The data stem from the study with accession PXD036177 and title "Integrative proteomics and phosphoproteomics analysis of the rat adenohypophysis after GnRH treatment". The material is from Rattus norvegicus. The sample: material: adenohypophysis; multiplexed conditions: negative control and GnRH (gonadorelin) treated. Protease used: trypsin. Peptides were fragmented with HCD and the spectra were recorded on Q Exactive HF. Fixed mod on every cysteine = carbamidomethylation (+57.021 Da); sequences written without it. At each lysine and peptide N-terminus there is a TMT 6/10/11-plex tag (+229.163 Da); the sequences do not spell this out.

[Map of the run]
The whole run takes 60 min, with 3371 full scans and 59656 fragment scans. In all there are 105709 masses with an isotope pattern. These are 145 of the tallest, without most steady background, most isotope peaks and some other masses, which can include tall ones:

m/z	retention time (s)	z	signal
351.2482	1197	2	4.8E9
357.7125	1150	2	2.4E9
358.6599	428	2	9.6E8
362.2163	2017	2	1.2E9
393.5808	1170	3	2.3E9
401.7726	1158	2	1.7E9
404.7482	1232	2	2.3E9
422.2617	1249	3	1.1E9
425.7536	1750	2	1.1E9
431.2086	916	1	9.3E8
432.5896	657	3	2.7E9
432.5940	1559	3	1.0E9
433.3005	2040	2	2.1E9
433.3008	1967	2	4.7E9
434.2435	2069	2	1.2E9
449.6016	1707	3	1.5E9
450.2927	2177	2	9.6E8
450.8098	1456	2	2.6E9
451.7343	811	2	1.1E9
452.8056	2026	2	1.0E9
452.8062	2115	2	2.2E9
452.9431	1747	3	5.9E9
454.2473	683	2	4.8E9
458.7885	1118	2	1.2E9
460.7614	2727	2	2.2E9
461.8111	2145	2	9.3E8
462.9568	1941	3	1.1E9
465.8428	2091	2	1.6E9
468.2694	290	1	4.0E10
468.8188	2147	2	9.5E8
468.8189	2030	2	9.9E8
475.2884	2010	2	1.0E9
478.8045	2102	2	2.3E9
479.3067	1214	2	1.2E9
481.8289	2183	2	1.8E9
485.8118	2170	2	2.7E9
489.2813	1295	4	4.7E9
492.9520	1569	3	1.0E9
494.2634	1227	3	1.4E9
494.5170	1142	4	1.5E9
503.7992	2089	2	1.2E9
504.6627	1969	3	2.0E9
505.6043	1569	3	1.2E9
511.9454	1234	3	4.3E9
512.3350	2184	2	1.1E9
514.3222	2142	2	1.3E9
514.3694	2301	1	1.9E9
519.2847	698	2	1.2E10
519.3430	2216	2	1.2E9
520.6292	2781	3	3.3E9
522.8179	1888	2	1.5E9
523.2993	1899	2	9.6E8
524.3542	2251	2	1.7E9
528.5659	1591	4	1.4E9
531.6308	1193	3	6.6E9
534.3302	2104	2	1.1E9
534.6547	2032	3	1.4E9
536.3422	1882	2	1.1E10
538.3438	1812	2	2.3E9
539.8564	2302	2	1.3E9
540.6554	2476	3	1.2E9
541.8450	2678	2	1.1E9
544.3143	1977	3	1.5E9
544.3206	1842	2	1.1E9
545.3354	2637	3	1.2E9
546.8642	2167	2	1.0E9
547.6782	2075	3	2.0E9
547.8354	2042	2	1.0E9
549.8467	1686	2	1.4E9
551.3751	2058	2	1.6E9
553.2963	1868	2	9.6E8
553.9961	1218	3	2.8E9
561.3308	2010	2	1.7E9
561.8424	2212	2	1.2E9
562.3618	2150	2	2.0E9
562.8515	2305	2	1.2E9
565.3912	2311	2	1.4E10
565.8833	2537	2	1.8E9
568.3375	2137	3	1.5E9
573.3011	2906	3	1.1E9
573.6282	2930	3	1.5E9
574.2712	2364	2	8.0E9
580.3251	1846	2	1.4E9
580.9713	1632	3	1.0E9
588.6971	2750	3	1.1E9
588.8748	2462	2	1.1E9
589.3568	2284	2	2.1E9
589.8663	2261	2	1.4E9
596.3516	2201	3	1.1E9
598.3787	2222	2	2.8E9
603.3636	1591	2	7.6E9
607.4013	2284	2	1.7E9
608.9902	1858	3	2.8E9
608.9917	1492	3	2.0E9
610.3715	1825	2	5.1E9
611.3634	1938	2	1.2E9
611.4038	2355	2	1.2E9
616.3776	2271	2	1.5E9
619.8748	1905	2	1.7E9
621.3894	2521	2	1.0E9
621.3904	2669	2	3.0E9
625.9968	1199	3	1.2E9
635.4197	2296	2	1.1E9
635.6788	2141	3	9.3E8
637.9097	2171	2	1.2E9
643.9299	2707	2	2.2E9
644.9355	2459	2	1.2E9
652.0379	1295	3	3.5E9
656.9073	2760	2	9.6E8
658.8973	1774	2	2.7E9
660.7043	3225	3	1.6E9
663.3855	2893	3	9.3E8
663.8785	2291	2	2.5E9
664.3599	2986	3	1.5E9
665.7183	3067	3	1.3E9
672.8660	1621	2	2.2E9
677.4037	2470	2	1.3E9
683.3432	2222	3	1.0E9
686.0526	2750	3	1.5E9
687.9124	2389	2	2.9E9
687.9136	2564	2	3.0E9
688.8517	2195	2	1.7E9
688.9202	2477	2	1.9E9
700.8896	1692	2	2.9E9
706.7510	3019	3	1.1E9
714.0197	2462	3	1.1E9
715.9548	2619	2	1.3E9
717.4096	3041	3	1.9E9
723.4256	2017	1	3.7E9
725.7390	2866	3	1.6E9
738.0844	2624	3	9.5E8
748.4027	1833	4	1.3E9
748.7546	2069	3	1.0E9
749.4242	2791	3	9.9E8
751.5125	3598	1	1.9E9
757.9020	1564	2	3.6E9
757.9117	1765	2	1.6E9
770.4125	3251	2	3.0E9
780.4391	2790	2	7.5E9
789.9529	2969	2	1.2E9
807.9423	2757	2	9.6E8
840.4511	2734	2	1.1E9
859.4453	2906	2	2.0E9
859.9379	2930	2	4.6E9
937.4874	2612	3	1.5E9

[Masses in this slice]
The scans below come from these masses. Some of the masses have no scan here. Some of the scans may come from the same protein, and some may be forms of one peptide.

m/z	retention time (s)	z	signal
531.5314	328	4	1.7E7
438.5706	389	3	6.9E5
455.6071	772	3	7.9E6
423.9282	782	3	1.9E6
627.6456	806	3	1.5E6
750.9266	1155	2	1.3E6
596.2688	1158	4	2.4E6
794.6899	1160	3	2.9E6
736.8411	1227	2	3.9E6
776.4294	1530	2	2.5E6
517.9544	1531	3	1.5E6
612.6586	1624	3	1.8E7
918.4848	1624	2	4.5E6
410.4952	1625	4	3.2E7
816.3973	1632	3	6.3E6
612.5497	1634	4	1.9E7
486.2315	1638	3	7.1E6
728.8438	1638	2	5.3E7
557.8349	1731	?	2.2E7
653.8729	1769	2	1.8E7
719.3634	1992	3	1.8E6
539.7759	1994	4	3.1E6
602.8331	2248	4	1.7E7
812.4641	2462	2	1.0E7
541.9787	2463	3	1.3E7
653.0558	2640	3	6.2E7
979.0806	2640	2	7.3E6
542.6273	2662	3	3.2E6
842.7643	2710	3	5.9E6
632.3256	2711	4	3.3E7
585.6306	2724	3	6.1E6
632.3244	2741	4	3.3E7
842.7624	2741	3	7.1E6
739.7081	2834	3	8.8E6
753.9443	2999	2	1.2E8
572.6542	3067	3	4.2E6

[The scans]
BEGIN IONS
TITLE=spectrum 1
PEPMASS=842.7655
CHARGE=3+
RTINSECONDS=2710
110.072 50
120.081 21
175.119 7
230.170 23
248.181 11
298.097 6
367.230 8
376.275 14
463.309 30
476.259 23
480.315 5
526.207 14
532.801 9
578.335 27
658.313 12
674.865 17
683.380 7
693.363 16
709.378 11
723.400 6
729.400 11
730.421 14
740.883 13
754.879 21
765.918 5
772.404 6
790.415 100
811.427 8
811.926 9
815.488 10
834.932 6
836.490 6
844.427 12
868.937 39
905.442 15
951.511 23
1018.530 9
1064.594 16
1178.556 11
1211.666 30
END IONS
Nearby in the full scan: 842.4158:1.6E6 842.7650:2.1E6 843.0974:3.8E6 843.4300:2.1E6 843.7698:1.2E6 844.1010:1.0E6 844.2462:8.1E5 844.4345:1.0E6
Labelled peaks: y1+ at 376.28 | y2+ at 463.31 | y3+ at 578.34 | y4+ at 693.36 | y5+ at 790.42 | y6+ at 905.44 | y7+ at 1018.53 | y8+ at 1178.56 | y9++ at 658.31 | b1+ at 367.23 | b2+ at 480.32 | b4+ at 723.40 | b5+ at 836.49 | b6+ at 951.51 | b6++ at 476.26 | b7+ at 1064.59 | b7++ at 532.80 | b8+ at 1211.67 | b9++ at 674.87 | b10++ at 754.88 | b11++ at 811.43 | b12++ at 868.94 | y5-H2O+ at 772.40 | internal HC at 298.10 | internal HCID at 526.21 | imm. H at 110.07 | imm. F at 120.08 | tag ion at 230.17 | b11++ isotope at 811.93
Peptide matches:
  HLNEIDLFHCIDPN(deam)DSK (confident)
Source protein: Prostaglandin E synthase 3 (Ptges3, P83868)

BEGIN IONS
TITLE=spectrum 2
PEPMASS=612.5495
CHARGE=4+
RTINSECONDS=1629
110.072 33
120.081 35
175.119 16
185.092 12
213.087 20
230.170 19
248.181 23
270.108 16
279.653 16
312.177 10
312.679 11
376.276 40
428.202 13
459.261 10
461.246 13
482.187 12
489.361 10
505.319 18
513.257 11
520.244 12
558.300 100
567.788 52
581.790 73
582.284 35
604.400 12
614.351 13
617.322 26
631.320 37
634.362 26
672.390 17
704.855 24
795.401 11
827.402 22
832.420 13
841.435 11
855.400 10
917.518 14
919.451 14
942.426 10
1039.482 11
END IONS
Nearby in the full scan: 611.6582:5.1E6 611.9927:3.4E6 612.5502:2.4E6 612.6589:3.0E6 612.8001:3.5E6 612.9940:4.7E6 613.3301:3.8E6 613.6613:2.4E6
Labelled peaks: y1+ at 175.12 | y4+ at 461.25 | y5+ at 558.30 | y5++ at 279.65 | y8+ at 827.40 | y9+ at 942.43 | y10+ at 1039.48 | y10++ at 520.24 | b5+ at 855.40 | b5++ at 428.20 | b7++ at 513.26 | b8++ at 581.79 | b9++ at 631.32 | b10++ at 704.86 | internal PD-CO at 185.09 | internal PD at 213.09 | internal PDG at 270.11 | internal PDGPD at 482.19 | imm. H at 110.07 | imm. F at 120.08 | tag ion at 230.17
Peptide matches:
  QCEAHLGHVFPDGPDPTGQR (confident)
Source protein: Methionine-R-sulfoxide reductase B2, mitochondrial (Msrb2, Q4FZX5)
Likely interfering peptide: GSAGGLCSPSVEEK, 3+, precursor 612.66. Ions: y1+ at 376.28 | y2+ at 505.32 | y3+ at 634.36 | b6+ at 672.39 | b7+ at 832.42 | y6+ at 917.52 | b8+ at 919.45

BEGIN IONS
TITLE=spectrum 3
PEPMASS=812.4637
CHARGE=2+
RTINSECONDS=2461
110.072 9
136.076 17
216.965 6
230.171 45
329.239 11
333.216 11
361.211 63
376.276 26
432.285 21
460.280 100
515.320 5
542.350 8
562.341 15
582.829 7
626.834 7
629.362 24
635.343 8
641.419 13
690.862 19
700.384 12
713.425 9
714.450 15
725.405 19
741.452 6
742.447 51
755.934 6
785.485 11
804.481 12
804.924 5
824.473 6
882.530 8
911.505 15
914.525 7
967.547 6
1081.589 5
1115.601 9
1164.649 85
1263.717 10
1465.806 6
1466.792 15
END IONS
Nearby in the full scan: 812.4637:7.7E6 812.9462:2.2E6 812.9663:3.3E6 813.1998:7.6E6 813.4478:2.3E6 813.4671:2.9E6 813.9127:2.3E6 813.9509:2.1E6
Labelled peaks: y1+ at 376.28 | y3+ at 562.34 | y4+ at 725.41 | y5+ at 824.47 | y6+ at 911.51 | y9+ at 1164.65 | y9++ at 582.83 | y10+ at 1263.72 | b1+ at 361.21 | b2+ at 460.28 | b5+ at 713.43 | a1+ at 333.22 | a2+ at 432.29 | imm. Y at 136.08 | tag ion at 230.17
Peptide matches:
  MVPGVSVYGEK (confident)
Source protein: RCG32973 (Fbll1, A6HDI9)

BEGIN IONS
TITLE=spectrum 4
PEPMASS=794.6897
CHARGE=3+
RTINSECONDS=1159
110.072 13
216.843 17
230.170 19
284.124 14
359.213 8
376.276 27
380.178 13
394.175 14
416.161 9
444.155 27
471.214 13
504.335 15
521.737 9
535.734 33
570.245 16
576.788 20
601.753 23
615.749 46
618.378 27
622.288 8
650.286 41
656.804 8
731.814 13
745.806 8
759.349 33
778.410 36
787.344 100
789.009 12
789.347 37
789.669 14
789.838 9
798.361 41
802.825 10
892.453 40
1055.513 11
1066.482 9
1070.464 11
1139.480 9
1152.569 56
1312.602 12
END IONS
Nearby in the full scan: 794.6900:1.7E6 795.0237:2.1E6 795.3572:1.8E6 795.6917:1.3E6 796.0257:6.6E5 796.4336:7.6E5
Labelled peaks: y1+ at 376.28 | y2+ at 504.34 | y3+ at 618.38 | y4+ at 778.41 | y5+ at 892.45 | y6+ at 1055.51 | y7+ at 1152.57 | y7++ at 576.79 | y8+ at 1312.60 | y8++ at 656.80 | y11++ at 798.36 | b1+ at 359.21 | b3+ at 650.29 | b4+ at 787.34 | b4++ at 394.18 | b6++ at 471.21 | b7+ at 1070.46 | b7++ at 535.73 | b8++ at 615.75 | b10++ at 745.81 | b11++ at 802.83 | a3+ at 622.29 | a4+ at 759.35 | precursor-NH3+++ at 789.01 | internal PGE at 284.12 | internal PGEC at 444.16 | imm. H at 110.07 | tag ion at 230.17
Peptide matches:
  EMCHPGECPYNCNQK (confident)
Source protein: Nuclear transcription factor, X-box binding-like 1 (Nfxl1, F1LNF3)

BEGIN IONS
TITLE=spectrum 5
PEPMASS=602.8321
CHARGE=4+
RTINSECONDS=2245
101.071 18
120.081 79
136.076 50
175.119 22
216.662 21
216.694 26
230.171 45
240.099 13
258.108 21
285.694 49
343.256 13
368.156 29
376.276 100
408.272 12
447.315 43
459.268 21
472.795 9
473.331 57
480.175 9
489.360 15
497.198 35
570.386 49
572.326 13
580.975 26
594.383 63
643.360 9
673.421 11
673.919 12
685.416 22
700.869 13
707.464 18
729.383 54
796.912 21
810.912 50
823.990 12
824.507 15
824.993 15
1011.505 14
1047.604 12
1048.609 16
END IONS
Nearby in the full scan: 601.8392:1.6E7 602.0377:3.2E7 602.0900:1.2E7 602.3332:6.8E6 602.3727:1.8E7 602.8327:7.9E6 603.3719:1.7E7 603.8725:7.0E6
Labelled peaks: y1+ at 376.28 | y2+ at 473.33 | y3+ at 570.39 | y3++ at 285.69 | b1+ at 343.26 | b3++ at 408.27 | b4++ at 472.80 | b7++ at 643.36 | b8++ at 700.87 | b9++ at 729.38 | b10++ at 810.91 | imm. F at 120.08 | imm. Y at 136.08 | tag ion at 230.17
Peptide matches:
  IKDEPEDDGYFAPPK (confident)
Source protein: DNA topoisomerase 1 (Top1, Q9WUL0)

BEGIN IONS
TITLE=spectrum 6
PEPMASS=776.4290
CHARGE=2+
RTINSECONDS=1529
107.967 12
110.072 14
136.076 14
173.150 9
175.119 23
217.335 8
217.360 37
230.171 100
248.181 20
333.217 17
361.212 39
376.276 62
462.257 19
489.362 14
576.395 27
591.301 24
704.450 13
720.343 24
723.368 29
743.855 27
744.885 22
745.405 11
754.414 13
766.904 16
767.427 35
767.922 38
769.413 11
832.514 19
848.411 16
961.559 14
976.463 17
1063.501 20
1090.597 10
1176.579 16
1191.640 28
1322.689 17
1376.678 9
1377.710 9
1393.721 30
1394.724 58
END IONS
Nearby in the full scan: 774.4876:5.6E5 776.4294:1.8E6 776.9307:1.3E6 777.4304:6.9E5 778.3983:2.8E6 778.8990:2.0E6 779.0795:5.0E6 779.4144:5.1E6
Labelled peaks: y1+ at 376.28 | y2+ at 489.36 | y3+ at 576.40 | y4+ at 704.45 | y5+ at 832.51 | y6+ at 961.56 | y7+ at 1090.60 | y8+ at 1191.64 | b1+ at 361.21 | b2+ at 462.26 | b3+ at 591.30 | b4+ at 720.34 | b5+ at 848.41 | b6+ at 976.46 | b7+ at 1063.50 | b8+ at 1176.58 | a1+ at 333.22 | precursor-H2O++ at 767.43 | precursor-NH3++ at 767.92 | tag ion at 230.17
Peptide matches:
  MTEEQQSLK (confident)
Source protein: Intraflagellar transport 74 homolog (Chlamydomonas) (Ift74, F7FIM8)

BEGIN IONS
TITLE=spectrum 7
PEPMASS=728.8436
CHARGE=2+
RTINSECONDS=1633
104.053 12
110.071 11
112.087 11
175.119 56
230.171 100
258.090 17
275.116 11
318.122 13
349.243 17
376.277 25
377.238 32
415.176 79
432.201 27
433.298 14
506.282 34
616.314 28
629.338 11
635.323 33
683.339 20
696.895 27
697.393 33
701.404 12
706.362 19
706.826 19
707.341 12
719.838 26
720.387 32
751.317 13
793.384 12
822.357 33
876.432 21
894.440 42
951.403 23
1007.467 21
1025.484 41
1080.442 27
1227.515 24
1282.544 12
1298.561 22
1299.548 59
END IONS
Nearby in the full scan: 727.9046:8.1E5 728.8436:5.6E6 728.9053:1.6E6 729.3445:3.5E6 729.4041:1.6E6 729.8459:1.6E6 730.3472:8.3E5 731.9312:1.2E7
Labelled peaks: y1+ at 175.12 | y3+ at 432.20 | y6+ at 751.32 | y7+ at 822.36 | y8+ at 951.40 | y9+ at 1080.44 | b1+ at 377.24 | b2+ at 506.28 | b3+ at 635.32 | b4+ at 706.36 | b5+ at 793.38 | b6+ at 894.44 | b7+ at 1025.48 | b9+ at 1282.54 | y2-NH3+ at 318.12 | y3-NH3+ at 415.18 | b6-H2O+ at 876.43 | b7-H2O+ at 1007.47 | a1+ at 349.24 | precursor-H2O++ at 719.84 | internal PC at 258.09 | imm. M at 104.05 | imm. R-NH3 at 112.09 | tag ion at 230.17
Peptide matches:
  FEEASTMPCR (confident)
Source protein: Transducin beta-like protein 2 (Tbl2, A6J0E6)

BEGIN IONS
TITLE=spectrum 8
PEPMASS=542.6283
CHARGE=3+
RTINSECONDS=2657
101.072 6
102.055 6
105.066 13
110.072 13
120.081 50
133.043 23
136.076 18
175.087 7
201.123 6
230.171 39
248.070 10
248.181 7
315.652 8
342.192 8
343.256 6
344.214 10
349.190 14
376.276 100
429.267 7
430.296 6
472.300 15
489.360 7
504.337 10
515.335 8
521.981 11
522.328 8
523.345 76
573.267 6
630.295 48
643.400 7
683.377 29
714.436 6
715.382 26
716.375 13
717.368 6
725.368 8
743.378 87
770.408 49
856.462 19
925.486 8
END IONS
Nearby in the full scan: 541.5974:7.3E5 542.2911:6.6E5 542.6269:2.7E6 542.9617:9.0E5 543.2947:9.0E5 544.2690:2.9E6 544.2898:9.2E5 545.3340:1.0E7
Labelled peaks: -
Peptide matches: no reliable match

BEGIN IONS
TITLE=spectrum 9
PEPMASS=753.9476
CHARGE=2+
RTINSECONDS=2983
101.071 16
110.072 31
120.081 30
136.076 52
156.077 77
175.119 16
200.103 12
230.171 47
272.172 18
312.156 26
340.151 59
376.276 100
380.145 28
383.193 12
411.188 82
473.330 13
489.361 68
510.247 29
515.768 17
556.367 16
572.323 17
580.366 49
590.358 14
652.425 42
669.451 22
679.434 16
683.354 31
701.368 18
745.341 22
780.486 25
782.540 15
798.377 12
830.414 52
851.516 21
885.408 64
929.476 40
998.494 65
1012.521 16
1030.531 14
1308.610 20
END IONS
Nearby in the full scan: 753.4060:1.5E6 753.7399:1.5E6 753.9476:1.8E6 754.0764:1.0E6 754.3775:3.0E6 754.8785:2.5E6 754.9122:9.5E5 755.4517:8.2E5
Labelled peaks: y1+ at 156.08 | b4+ at 556.37 | b5+ at 669.45 | b6+ at 782.54 | imm. Q at 101.07 | imm. H at 110.07 | tag ion at 230.17
Peptide matches:
  LAAAILGGVDQIH (tentative)
Source protein: RCG32973 (Fbll1, A6HDI9), if the peptide is right

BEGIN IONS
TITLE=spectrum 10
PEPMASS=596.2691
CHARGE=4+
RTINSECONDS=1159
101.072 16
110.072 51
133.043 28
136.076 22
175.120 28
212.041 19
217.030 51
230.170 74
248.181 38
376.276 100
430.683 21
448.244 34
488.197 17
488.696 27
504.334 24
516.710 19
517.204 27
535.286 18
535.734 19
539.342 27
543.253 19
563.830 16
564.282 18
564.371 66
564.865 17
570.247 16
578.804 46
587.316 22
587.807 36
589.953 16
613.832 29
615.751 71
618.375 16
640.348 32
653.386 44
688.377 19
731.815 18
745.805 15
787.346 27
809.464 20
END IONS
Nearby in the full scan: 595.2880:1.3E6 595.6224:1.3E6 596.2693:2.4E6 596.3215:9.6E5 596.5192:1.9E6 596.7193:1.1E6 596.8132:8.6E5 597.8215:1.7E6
Same neutral mass as scan 4, at another charge and at about the same time. Shared peaks include scan 4's b4+, b7++, b8++, b10++, y1+, y2+ and y3+.
Labelled peaks: y1+ at 376.28 | y2+ at 504.33 | y3+ at 618.38 | b4+ at 787.35 | b7++ at 535.73 | b8++ at 615.75 | b10++ at 745.81 | imm. Q at 101.07 | imm. H at 110.07 | imm. C(cam) at 133.04 | imm. Y at 136.08 | tag ion at 230.17
Peptide matches:
  EMCHPGECPYNCNQK (confident)
Source protein: Nuclear transcription factor, X-box binding-like 1 (Nfxl1, F1LNF3)

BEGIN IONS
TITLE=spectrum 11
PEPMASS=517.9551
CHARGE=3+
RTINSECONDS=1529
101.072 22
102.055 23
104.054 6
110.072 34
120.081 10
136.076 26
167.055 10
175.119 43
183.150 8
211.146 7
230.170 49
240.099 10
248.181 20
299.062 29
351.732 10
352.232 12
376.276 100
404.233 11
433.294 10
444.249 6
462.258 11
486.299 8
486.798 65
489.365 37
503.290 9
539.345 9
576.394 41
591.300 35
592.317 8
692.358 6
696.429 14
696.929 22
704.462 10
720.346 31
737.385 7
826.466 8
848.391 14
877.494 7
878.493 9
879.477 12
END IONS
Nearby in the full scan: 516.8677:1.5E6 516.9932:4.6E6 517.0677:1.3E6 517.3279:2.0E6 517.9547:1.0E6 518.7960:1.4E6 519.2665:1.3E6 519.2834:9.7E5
Same neutral mass as scan 6, at another charge and at about the same time. Recurring here: scan 6's b2+, b3+, b4+, y1+, y2+, y3+ and y4+.
Labelled peaks: y1+ at 376.28 | y2+ at 489.37 | y3+ at 576.39 | y4+ at 704.46 | b2+ at 462.26 | b3+ at 591.30 | b4+ at 720.35 | b5+ at 848.39 | b2-H2O+ at 444.25 | imm. Q at 101.07 | imm. E at 102.06 | imm. M at 104.05 | tag ion at 230.17
Peptide matches:
  MTEEQQSLK (confident)
Source protein: Intraflagellar transport 74 homolog (Chlamydomonas) (Ift74, F7FIM8)

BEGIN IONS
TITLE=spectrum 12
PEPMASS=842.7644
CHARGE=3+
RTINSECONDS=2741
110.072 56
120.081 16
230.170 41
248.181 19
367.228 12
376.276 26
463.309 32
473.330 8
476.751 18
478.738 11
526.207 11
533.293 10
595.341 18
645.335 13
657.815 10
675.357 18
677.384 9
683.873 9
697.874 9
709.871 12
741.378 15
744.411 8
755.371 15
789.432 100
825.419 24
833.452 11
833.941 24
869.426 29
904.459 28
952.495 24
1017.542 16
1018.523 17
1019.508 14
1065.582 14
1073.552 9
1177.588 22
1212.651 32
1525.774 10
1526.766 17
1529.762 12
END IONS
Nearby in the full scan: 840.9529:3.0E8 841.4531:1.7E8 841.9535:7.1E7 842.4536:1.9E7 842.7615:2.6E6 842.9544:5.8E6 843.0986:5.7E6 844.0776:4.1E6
The same precursor as scan 1. A modification may sit on another residue here, which would move the fragments between the two sites. The peaks in common include that scan's b1+, y1+ and y2+.
Labelled peaks: y1+ at 376.28 | y2+ at 463.31 | y5+ at 789.43 | y6+ at 904.46 | y7+ at 1017.54 | y9++ at 657.82 | b1+ at 367.23 | b3+ at 595.34 | b6+ at 952.50 | b6++ at 476.75 | b7+ at 1065.58 | b7++ at 533.29 | b8+ at 1212.65 | b9++ at 675.36 | b10++ at 755.37 | b12++ at 869.43 | internal HCID at 526.21 | imm. H at 110.07 | imm. F at 120.08 | tag ion at 230.17
Peptide matches:
  HLN(deam)EIDLFHCIDPNDSK (confident)
Source protein: Prostaglandin E synthase 3 (Ptges3, P83868)

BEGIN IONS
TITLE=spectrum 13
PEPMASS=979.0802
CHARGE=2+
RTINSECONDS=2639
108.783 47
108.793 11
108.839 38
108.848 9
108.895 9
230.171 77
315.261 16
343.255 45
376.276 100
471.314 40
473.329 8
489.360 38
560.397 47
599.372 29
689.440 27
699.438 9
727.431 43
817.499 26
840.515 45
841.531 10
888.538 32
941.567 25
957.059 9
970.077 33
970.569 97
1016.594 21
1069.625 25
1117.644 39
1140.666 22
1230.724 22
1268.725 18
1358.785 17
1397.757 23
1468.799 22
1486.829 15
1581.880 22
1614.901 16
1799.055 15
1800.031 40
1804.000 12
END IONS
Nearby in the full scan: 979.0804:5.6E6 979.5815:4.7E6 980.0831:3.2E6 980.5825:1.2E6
Labelled peaks: y1+ at 376.28 | y2+ at 489.36 | y3+ at 560.40 | y4+ at 689.44 | y5+ at 817.50 | y6+ at 888.54 | y7+ at 1016.59 | y8+ at 1117.64 | y9+ at 1230.72 | y10+ at 1358.79 | y12+ at 1614.90 | b1+ at 343.26 | b2+ at 471.31 | b3+ at 599.37 | b4+ at 727.43 | b5+ at 840.52 | b6+ at 941.57 | b7+ at 1069.63 | b8+ at 1140.67 | b9+ at 1268.73 | b10+ at 1397.76 | b11+ at 1468.80 | b12+ at 1581.88 | a1+ at 315.26 | a4+ at 699.44 | precursor-H2O++ at 970.08 | precursor-NH3++ at 970.57 | tag ion at 230.17
Peptide matches:
  LQQQLTQAQEALK (confident)
Source protein: Transducin beta-like protein 2 (Tbl2, A6J0E6)

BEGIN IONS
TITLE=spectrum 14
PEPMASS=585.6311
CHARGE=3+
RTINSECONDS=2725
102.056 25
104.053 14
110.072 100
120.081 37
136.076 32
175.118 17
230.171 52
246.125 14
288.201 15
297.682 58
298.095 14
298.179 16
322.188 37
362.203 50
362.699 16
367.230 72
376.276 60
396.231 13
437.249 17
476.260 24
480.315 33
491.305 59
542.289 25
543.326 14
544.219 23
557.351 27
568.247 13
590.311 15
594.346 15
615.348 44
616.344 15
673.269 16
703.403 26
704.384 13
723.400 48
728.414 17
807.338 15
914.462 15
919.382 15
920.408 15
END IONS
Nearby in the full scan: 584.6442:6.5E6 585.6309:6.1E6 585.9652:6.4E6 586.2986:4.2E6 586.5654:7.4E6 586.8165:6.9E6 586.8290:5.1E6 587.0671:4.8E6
Relative to scan 1, this peptide measures about 771.40 Da lighter. Shared peaks include that scan's b1+, b2+, b4+ and b6++.
Labelled peaks: y4+ at 544.22 | b1+ at 367.23 | b2+ at 480.32 | b3++ at 297.68 | b4+ at 723.40 | b4++ at 362.20 | b6++ at 476.26 | internal HC at 298.10 | imm. E at 102.06 | imm. H at 110.07 | imm. F at 120.08 | tag ion at 230.17
Peptide matches:
  HLNEIDLFHCID (confident)
Source protein: Prostaglandin E synthase 3 (Ptges3, P83868)

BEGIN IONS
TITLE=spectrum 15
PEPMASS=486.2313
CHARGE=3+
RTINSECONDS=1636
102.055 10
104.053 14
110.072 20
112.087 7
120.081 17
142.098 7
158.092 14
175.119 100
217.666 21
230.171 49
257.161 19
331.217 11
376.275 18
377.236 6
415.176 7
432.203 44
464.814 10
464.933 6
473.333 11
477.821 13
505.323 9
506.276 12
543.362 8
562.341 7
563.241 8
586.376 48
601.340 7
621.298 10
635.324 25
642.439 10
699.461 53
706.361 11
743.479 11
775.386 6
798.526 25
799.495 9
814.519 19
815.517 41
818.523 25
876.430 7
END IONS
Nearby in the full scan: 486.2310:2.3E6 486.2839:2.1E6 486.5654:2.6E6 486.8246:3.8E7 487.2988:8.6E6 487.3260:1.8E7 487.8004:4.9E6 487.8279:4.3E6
The same neutral mass as scan 7, at another charge and at about the same time. Shared peaks include that scan's b1+, b2+, b3+, b4+, y1+ and y3+.
Labelled peaks: y1+ at 175.12 | y3+ at 432.20 | y4+ at 563.24 | b1+ at 377.24 | b2+ at 506.28 | b3+ at 635.32 | b4+ at 706.36 | y1-NH3+ at 158.09 | y3-NH3+ at 415.18 | b5-H2O+ at 775.39 | b6-H2O+ at 876.43 | imm. E at 102.06 | imm. M at 104.05 | imm. R-NH3 at 112.09 | imm. F at 120.08 | tag ion at 230.17
Peptide matches:
  FEEASTMPCR (confident)
Source protein: Transducin beta-like protein 2 (Tbl2, A6J0E6)

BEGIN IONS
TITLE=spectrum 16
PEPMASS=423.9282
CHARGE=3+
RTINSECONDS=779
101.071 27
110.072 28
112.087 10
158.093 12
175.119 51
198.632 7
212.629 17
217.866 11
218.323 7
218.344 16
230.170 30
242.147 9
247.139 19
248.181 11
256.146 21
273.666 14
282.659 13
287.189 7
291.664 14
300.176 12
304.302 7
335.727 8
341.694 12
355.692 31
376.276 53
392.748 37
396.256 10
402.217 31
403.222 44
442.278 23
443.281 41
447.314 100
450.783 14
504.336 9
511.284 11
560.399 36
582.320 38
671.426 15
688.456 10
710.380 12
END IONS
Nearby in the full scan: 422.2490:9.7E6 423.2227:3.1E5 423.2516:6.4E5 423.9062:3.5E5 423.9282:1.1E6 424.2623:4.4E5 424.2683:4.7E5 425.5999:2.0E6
Labelled peaks: y1+ at 376.28 | y2+ at 447.31 | y3+ at 560.40 | y4+ at 688.46 | b1+ at 287.19 | b2++ at 212.63 | b3+ at 511.28 | b3++ at 256.15 | b4+ at 582.32 | b4++ at 291.66 | b5+ at 710.38 | b5++ at 355.69 | y4-NH3+ at 671.43 | b3-H2O++ at 247.14 | b4-H2O++ at 282.66 | a2+ at 396.26 | imm. Q at 101.07 | imm. H at 110.07 | tag ion at 230.17
Peptide matches:
  GHSAQIAK (confident)
Source protein: Kinesin-1 heavy chain (Kif5b, Q2PQA9) (or a close relative)

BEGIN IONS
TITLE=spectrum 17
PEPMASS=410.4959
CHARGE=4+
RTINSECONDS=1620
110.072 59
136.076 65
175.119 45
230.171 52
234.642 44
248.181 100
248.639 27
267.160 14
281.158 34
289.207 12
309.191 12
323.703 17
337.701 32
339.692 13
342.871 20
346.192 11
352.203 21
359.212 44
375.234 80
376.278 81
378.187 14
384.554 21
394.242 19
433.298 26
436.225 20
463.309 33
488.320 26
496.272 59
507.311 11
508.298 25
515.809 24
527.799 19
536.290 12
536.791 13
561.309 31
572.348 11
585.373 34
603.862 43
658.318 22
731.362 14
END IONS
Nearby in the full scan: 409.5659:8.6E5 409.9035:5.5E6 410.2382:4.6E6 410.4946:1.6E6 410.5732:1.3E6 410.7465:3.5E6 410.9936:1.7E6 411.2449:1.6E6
Labelled peaks: -
Peptide matches: no confident match

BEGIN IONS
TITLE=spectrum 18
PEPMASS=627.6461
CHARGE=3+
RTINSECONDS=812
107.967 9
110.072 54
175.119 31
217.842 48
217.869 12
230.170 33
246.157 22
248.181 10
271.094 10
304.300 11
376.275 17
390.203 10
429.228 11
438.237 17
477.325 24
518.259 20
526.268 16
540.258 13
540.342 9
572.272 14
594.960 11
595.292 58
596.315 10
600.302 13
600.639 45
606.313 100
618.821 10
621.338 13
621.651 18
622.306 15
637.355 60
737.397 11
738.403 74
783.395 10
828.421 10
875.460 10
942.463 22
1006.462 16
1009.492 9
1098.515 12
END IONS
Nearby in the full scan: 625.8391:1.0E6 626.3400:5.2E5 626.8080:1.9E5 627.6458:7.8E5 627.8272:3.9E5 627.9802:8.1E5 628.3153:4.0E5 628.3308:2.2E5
Labelled peaks: y1+ at 376.28 | y2+ at 477.33 | y3+ at 637.36 | y4+ at 738.40 | y5+ at 875.46 | y5++ at 438.24 | b6+ at 1006.46 | b7++ at 572.27 | y5-H2O++ at 429.23 | b5-CH4SO+ at 828.42 | b6-CH4SO+ at 942.46 | precursor-CH4SO+++ at 606.31 | imm. H at 110.07 | tag ion at 230.17
Peptide matches:
  M(ox)LNCQNHTCTK (confident)
Source protein: Nuclear transcription factor, X-box binding-like 1 (Nfxl1, F1LNF3)

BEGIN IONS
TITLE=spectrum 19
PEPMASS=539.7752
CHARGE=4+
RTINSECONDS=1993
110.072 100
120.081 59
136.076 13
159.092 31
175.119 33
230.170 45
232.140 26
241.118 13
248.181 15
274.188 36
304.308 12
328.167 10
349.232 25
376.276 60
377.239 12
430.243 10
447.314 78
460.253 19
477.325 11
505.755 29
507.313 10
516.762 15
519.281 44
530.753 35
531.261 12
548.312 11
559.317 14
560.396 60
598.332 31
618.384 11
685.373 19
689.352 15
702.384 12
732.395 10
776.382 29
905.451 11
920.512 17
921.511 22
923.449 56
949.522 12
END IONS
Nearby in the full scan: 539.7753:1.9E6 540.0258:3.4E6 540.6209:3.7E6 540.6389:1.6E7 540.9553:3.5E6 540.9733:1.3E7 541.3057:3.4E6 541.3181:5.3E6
Labelled peaks: y1+ at 175.12 | y2+ at 274.19 | y4+ at 460.25 | y5+ at 559.32 | b6++ at 505.76 | imm. H at 110.07 | imm. F at 120.08 | imm. Y at 136.08 | tag ion at 230.17
Peptide matches:
  HSQHYQIPDDFVADVR (fairly confident)
Source protein: Tripartite motif-containing 33 (Trim33, A0ABK0M0K4)
Likely interfering peptide: AVCESFHLAK, 3+, precursor 540.64. Ions: y1+ at 376.28 | y2+ at 447.31 | y3+ at 560.40 | b4+ at 689.35 | b5+ at 776.38 | b6+ at 923.45

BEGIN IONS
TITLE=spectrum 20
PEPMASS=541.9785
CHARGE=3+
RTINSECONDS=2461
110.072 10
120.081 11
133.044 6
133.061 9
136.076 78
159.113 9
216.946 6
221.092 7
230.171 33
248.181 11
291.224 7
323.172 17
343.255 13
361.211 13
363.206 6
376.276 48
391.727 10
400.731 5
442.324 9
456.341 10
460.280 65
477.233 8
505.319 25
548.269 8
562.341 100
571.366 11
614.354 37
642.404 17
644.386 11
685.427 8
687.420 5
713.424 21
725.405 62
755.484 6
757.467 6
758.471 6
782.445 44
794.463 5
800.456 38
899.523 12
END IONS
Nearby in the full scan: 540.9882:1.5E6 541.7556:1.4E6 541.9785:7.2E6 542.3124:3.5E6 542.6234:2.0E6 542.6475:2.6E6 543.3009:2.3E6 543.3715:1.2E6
Same neutral mass as scan 3, in a different charge state and at about the same time. Recurring here: that scan's b1+, b2+, b5+, y1+, y3+ and y4+.
Labelled peaks: y1+ at 376.28 | y2+ at 505.32 | y3+ at 562.34 | y4+ at 725.41 | y4++ at 363.21 | b1+ at 361.21 | b2+ at 460.28 | b4+ at 614.35 | b5+ at 713.42 | b6+ at 800.46 | b7+ at 899.52 | b6-H2O+ at 782.45 | a5+ at 685.43 | internal YG at 221.09 | imm. Y at 136.08 | tag ion at 230.17
Peptide matches:
  MVPGVSVYGEK (confident)
Source protein: RCG32973 (Fbll1, A6HDI9)

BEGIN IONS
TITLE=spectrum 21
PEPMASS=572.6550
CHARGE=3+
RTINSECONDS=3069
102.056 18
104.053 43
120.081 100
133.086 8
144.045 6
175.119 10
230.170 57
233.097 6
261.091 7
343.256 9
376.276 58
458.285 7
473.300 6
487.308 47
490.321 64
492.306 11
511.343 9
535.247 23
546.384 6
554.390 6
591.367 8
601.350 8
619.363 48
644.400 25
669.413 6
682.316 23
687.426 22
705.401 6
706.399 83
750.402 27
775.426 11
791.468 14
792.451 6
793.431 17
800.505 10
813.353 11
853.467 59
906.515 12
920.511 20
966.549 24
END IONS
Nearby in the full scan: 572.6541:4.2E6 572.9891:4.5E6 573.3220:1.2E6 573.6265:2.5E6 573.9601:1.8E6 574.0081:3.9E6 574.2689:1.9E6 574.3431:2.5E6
Labelled peaks: y1+ at 376.28 | y2+ at 490.32 | y3+ at 619.36 | y4+ at 750.40 | b2+ at 492.31 | b3+ at 591.37 | b4+ at 706.40 | b5+ at 853.47 | b6+ at 966.55 | y3-H2O+ at 601.35 | internal ME-CO at 233.10 | internal ME at 261.09 | imm. E at 102.06 | imm. M at 104.05 | imm. F at 120.08 | tag ion at 230.17
Peptide matches:
  YVVDFLMENK (confident)
Source protein: Translation initiation factor eIF2B subunit gamma (Eif2b3, P70541)

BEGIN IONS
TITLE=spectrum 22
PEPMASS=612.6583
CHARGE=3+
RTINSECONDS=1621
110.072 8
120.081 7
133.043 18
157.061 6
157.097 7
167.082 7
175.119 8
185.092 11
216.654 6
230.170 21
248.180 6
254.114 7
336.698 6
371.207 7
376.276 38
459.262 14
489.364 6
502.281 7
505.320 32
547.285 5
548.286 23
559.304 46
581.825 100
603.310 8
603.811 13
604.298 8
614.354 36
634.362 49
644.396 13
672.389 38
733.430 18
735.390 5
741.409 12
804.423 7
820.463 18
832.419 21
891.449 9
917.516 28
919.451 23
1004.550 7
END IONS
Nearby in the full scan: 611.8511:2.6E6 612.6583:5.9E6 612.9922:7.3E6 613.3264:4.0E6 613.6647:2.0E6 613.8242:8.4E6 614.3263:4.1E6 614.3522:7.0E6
Labelled peaks: y1+ at 376.28 | y2+ at 505.32 | y3+ at 634.36 | y4+ at 733.43 | y5+ at 820.46 | y6+ at 917.52 | y6++ at 459.26 | y7+ at 1004.55 | b4+ at 502.28 | b5+ at 559.30 | b6+ at 672.39 | b7+ at 832.42 | b8+ at 919.45 | a6+ at 644.40 | a7+ at 804.42 | internal SP-CO at 157.10 | internal SP-H2O at 167.08 | internal SP at 185.09 | imm. C(cam) at 133.04 | tag ion at 230.17
Peptide matches:
  GSAGGLCSPSVEEK (confident)
Source protein: Bri3 binding protein (Bri3bp, Q5U3Z5)

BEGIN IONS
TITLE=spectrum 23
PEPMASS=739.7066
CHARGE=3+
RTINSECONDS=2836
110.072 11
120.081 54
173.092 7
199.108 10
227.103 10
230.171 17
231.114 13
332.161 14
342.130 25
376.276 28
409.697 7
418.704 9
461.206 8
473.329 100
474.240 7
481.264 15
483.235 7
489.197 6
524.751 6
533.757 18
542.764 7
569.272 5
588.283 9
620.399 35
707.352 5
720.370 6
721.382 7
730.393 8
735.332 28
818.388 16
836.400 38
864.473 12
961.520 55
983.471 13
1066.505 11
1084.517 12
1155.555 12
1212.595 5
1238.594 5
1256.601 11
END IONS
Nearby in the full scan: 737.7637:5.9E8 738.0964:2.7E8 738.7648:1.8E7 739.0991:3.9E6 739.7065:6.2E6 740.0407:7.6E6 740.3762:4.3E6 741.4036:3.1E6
Labelled peaks: y1+ at 376.28 | y2+ at 473.33 | y3+ at 620.40 | y5+ at 864.47 | y6+ at 961.52 | y6++ at 481.26 | b2+ at 474.24 | b4+ at 588.28 | b6+ at 836.40 | b7+ at 983.47 | b8+ at 1084.52 | b9+ at 1155.56 | b10+ at 1256.60 | b6-H2O+ at 818.39 | b8-H2O+ at 1066.51 | b10-H2O+ at 1238.59 | internal TA at 173.09 | internal TP at 199.11 | internal PE at 227.10 | internal PED at 342.13 | internal PEDF at 489.20 | imm. F at 120.08 | tag ion at 230.17
Peptide matches:
  EDGGFTFTATPEDFPK (fairly confident)
Source protein: Transducin beta-like protein 2 (Tbl2, A6J0E6)

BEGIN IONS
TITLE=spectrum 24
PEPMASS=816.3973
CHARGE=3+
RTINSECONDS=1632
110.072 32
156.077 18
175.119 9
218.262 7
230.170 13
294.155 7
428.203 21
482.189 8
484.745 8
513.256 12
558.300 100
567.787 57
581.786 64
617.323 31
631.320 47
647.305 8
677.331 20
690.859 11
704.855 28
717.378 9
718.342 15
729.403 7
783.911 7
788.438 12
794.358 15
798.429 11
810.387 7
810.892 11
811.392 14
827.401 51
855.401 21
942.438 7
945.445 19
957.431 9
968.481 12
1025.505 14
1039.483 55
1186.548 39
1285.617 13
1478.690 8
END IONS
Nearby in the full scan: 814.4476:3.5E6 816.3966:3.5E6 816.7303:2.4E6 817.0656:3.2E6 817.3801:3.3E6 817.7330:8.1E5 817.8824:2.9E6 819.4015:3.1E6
The same neutral mass as scan 2, at another charge and at about the same time. Recurring here: scan 2's b7++, b8++, b9++, b10++, y1+, y5+, y8+ and y10+.
Labelled peaks: y1+ at 175.12 | y5+ at 558.30 | y8+ at 827.40 | y10+ at 1039.48 | y11+ at 1186.55 | y12+ at 1285.62 | b3+ at 647.31 | b4+ at 718.34 | b5+ at 855.40 | b5++ at 428.20 | b6+ at 968.48 | b6++ at 484.75 | b7+ at 1025.51 | b7++ at 513.26 | b8++ at 581.79 | b9++ at 631.32 | b10++ at 704.86 | b12++ at 810.89 | b15++ at 945.45 | precursor-H2O+++ at 810.39 | internal GHV at 294.16 | internal PDGPD at 482.19 | imm. H at 110.07 | tag ion at 230.17 | b12++ isotope at 811.39
Peptide matches:
  QCEAHLGHVFPDGPDPTGQR (confident)
Source protein: Methionine-R-sulfoxide reductase B2, mitochondrial (Msrb2, Q4FZX5)

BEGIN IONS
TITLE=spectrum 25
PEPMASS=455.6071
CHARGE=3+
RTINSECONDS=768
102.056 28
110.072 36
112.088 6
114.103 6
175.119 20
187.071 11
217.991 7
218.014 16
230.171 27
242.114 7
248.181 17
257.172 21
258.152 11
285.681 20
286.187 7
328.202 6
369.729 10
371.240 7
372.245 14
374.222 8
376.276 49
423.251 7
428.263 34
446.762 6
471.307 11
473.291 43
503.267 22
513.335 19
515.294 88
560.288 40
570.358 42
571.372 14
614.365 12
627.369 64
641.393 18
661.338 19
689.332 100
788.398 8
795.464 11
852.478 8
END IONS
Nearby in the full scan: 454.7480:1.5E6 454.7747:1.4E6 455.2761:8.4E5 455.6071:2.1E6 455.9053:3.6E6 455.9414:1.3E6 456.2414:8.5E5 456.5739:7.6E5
Labelled peaks: y1+ at 376.28 | y2+ at 513.34 | y2++ at 257.17 | y3+ at 570.36 | y3++ at 285.68 | y4+ at 641.39 | y5++ at 369.73 | y7++ at 446.76 | b2+ at 372.25 | b3+ at 473.29 | b5+ at 627.37 | b7+ at 795.46 | b8+ at 852.48 | imm. H at 110.07 | tag ion at 230.17
Peptide matches:
  AATPGPAGHK (confident)
Source protein: Nuclear transcription factor, X-box binding-like 1 (Nfxl1, F1LNF3)

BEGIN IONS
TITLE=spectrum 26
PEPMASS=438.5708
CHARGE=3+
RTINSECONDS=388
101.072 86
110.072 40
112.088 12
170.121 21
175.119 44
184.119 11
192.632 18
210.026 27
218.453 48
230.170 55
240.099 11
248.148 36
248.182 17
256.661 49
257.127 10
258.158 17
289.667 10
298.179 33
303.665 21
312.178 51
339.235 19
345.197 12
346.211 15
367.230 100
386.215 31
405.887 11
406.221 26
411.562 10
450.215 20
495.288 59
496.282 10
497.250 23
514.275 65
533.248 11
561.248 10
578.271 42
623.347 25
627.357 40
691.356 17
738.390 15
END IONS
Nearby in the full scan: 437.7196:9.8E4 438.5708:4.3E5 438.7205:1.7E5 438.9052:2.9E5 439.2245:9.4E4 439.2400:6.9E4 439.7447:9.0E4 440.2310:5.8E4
Labelled peaks: y1+ at 175.12 | y3+ at 450.22 | y4+ at 578.27 | y5+ at 691.36 | b1+ at 367.23 | b1++ at 184.12 | b2+ at 495.29 | b2++ at 248.15 | b3+ at 623.35 | b3++ at 312.18 | y2-CH4SO+ at 258.16 | y3-CH4SO+ at 386.22 | y4-CH4SO+ at 514.28 | y4-NH3+ at 561.25 | y5-CH4SO+ at 627.36 | b3-NH3++ at 303.67 | a1+ at 339.24 | internal QQ at 257.13 | imm. Q at 101.07 | imm. H at 110.07 | imm. R-NH3 at 112.09 | tag ion at 230.17
Peptide matches:
  HQQLQQM(ox)R (confident)
Source protein: Tripartite motif-containing 33 (Trim33, A0ABK0M0K4)

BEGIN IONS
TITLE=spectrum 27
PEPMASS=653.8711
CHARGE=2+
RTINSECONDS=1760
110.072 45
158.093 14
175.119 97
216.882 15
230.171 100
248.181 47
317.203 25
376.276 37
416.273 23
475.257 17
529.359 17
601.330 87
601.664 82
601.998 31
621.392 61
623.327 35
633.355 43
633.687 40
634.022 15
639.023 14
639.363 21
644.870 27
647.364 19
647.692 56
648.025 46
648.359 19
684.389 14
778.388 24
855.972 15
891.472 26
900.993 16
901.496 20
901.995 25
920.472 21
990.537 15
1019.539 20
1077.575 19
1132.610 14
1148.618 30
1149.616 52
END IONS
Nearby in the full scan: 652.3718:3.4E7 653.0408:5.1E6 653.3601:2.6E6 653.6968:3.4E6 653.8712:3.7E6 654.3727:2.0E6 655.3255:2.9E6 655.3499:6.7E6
Labelled peaks: y1+ at 175.12 | y7+ at 778.39 | y8+ at 891.47 | y9+ at 990.54 | b1+ at 317.20 | b2+ at 416.27 | b3+ at 529.36 | b7+ at 920.47 | b8+ at 1019.54 | y1-NH3+ at 158.09 | precursor-H2O++ at 644.87 | tag ion at 230.17
Peptide matches:
  SVIGSSCVIR (confident)
Source protein: Translation initiation factor eIF2B subunit gamma (Eif2b3, P70541)

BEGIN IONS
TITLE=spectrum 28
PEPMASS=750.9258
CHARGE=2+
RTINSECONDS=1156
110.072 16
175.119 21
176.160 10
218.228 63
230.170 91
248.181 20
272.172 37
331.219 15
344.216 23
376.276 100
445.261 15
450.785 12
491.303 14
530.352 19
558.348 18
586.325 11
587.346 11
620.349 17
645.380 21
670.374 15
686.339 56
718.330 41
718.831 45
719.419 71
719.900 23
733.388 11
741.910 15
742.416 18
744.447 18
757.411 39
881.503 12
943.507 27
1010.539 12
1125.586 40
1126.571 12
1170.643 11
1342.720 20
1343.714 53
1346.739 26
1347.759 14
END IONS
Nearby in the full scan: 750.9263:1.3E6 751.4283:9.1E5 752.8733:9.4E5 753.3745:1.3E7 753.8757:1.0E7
Labelled peaks: y1+ at 376.28 | y2+ at 491.30 | y3+ at 620.35 | y4+ at 757.41 | y6+ at 943.51 | y8+ at 1170.64 | b1+ at 331.22 | b2+ at 445.26 | b3+ at 558.35 | b4+ at 645.38 | b5+ at 744.45 | b6+ at 881.50 | b7+ at 1010.54 | b8+ at 1125.59 | a3+ at 530.35 | precursor-H2O++ at 741.91 | precursor-NH3++ at 742.42 | imm. H at 110.07 | tag ion at 230.17
Peptide matches:
  TNLSVHEDK (confident)
Source protein: Kinesin-1 heavy chain (Kif5b, Q2PQA9) (or a close relative)

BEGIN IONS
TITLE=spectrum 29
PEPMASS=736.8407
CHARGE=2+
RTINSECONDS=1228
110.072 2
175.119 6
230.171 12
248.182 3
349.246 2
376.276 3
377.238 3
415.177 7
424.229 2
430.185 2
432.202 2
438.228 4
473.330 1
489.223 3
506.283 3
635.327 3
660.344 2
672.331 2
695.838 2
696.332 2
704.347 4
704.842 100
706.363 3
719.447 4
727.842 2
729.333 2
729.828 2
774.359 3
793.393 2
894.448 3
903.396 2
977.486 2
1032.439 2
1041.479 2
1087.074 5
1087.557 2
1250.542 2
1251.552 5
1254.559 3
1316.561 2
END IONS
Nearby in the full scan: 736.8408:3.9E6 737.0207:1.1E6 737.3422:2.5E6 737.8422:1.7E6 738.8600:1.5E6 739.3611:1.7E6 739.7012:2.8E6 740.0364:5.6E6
Against scan 7, the neutral mass is about 15.99 Da heavier. The peaks in common include scan 7's b1+, b2+, b3+, b4+, b5+, b6+, y1+ and y3+. Moved by the same mass: that scan's b7+ to 1041.48.
Labelled peaks: y1+ at 175.12 | y3+ at 432.20 | b1+ at 377.24 | b2+ at 506.28 | b3+ at 635.33 | b4+ at 706.36 | b5+ at 793.39 | b6+ at 894.45 | b7+ at 1041.48 | y3-NH3+ at 415.18 | y7-CH4SO+ at 774.36 | y8-CH4SO+ at 903.40 | y9-CH4SO+ at 1032.44 | b7-CH4SO+ at 977.49 | a1+ at 349.25 | precursor-CH4SO++ at 704.84 | precursor-H2O++ at 727.84 | tag ion at 230.17
Peptide matches:
  FEEASTM(ox)PCR (confident)
Source protein: Transducin beta-like protein 2 (Tbl2, A6J0E6)

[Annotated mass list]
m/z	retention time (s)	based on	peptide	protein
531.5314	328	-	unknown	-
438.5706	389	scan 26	HQQLQQM(ox)R	Trim33
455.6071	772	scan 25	AATPGPAGHK	Nfxl1
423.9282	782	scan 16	GHSAQIAK	Kif5b (or a close relative)
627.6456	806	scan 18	M(ox)LNCQNHTCTK	Nfxl1
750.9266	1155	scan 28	TNLSVHEDK	Kif5b (or a close relative)
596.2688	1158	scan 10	EMCHPGECPYNCNQK	Nfxl1
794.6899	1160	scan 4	EMCHPGECPYNCNQK	Nfxl1
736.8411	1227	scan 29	FEEASTM(ox)PCR	Tbl2
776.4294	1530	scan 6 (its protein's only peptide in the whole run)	MTEEQQSLK	Ift74 (rests on one peptide)
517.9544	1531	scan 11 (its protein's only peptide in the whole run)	MTEEQQSLK	Ift74 (rests on one peptide)
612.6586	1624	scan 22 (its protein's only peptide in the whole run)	GSAGGLCSPSVEEK	Bri3bp (rests on one peptide)
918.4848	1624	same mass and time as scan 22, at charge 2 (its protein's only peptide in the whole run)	GSAGGLCSPSVEEK	Bri3bp (rests on one peptide)
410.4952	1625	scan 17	unknown	-
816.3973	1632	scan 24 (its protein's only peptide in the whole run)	QCEAHLGHVFPDGPDPTGQR	Msrb2 (rests on one peptide)
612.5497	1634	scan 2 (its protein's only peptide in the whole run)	QCEAHLGHVFPDGPDPTGQR	Msrb2 (rests on one peptide)
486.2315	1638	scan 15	FEEASTMPCR	Tbl2
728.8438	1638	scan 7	FEEASTMPCR	Tbl2
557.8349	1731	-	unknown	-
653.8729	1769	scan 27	SVIGSSCVIR	Eif2b3
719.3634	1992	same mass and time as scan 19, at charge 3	HSQHYQIPDDFVADVR	Trim33
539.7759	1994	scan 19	HSQHYQIPDDFVADVR	Trim33
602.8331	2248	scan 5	IKDEPEDDGYFAPPK	Top1
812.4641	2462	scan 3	MVPGVSVYGEK	Fbll1
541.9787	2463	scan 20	MVPGVSVYGEK	Fbll1
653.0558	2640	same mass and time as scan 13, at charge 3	LQQQLTQAQEALK	Tbl2
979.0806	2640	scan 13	LQQQLTQAQEALK	Tbl2
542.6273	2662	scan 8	unknown	-
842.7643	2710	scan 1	HLNEIDLFHCIDPN(deam)DSK	Ptges3
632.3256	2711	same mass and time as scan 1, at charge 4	HLNEIDLFHCIDPN(deam)DSK	Ptges3
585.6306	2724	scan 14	HLNEIDLFHCID	Ptges3
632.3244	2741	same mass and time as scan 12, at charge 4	HLN(deam)EIDLFHCIDPNDSK	Ptges3
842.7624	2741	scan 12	HLN(deam)EIDLFHCIDPNDSK	Ptges3
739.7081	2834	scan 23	EDGGFTFTATPEDFPK	Tbl2
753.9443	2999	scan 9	LAAAILGGVDQIH (uncertain)	Fbll1, if the peptide is right
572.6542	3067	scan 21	YVVDFLMENK	Eif2b3

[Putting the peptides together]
- Scans 1, 12 and 14: 2 peptides of Prostaglandin E synthase 3 (Ptges3, P83868). These scans cover residues 49-65 of its 160 residues.
- Scans 4, 10, 18 and 25: 3 peptides of Nuclear transcription factor, X-box binding-like 1 (Nfxl1, F1LNF3). These scans cover residues 55-64, 675-685 and 835-849 of its 965 residues.
- Scans 7, 13, 15, 23 and 29: 3 peptides of Transducin beta-like protein 2 (Tbl2, A6J0E6). These scans cover residues 166-181, 322-331 and 423-435 of its 442 residues.
- Scans 16 and 28: 2 peptides of Kinesin-1 heavy chain (Kif5b, Q2PQA9). These scans cover residues 151-159 and 915-922 of its 963 residues. Each could also come from a close relative.
- Scans 19 and 26: 2 peptides of Tripartite motif-containing 33 (Trim33, A0ABK0M0K4). These scans cover residues 546-553 and 1031-1046 of its 1144 residues.
- Scans 21 and 27: 2 peptides of Translation initiation factor eIF2B subunit gamma (Eif2b3, P70541). These scans cover residues 210-219 and 373-382 of its 452 residues.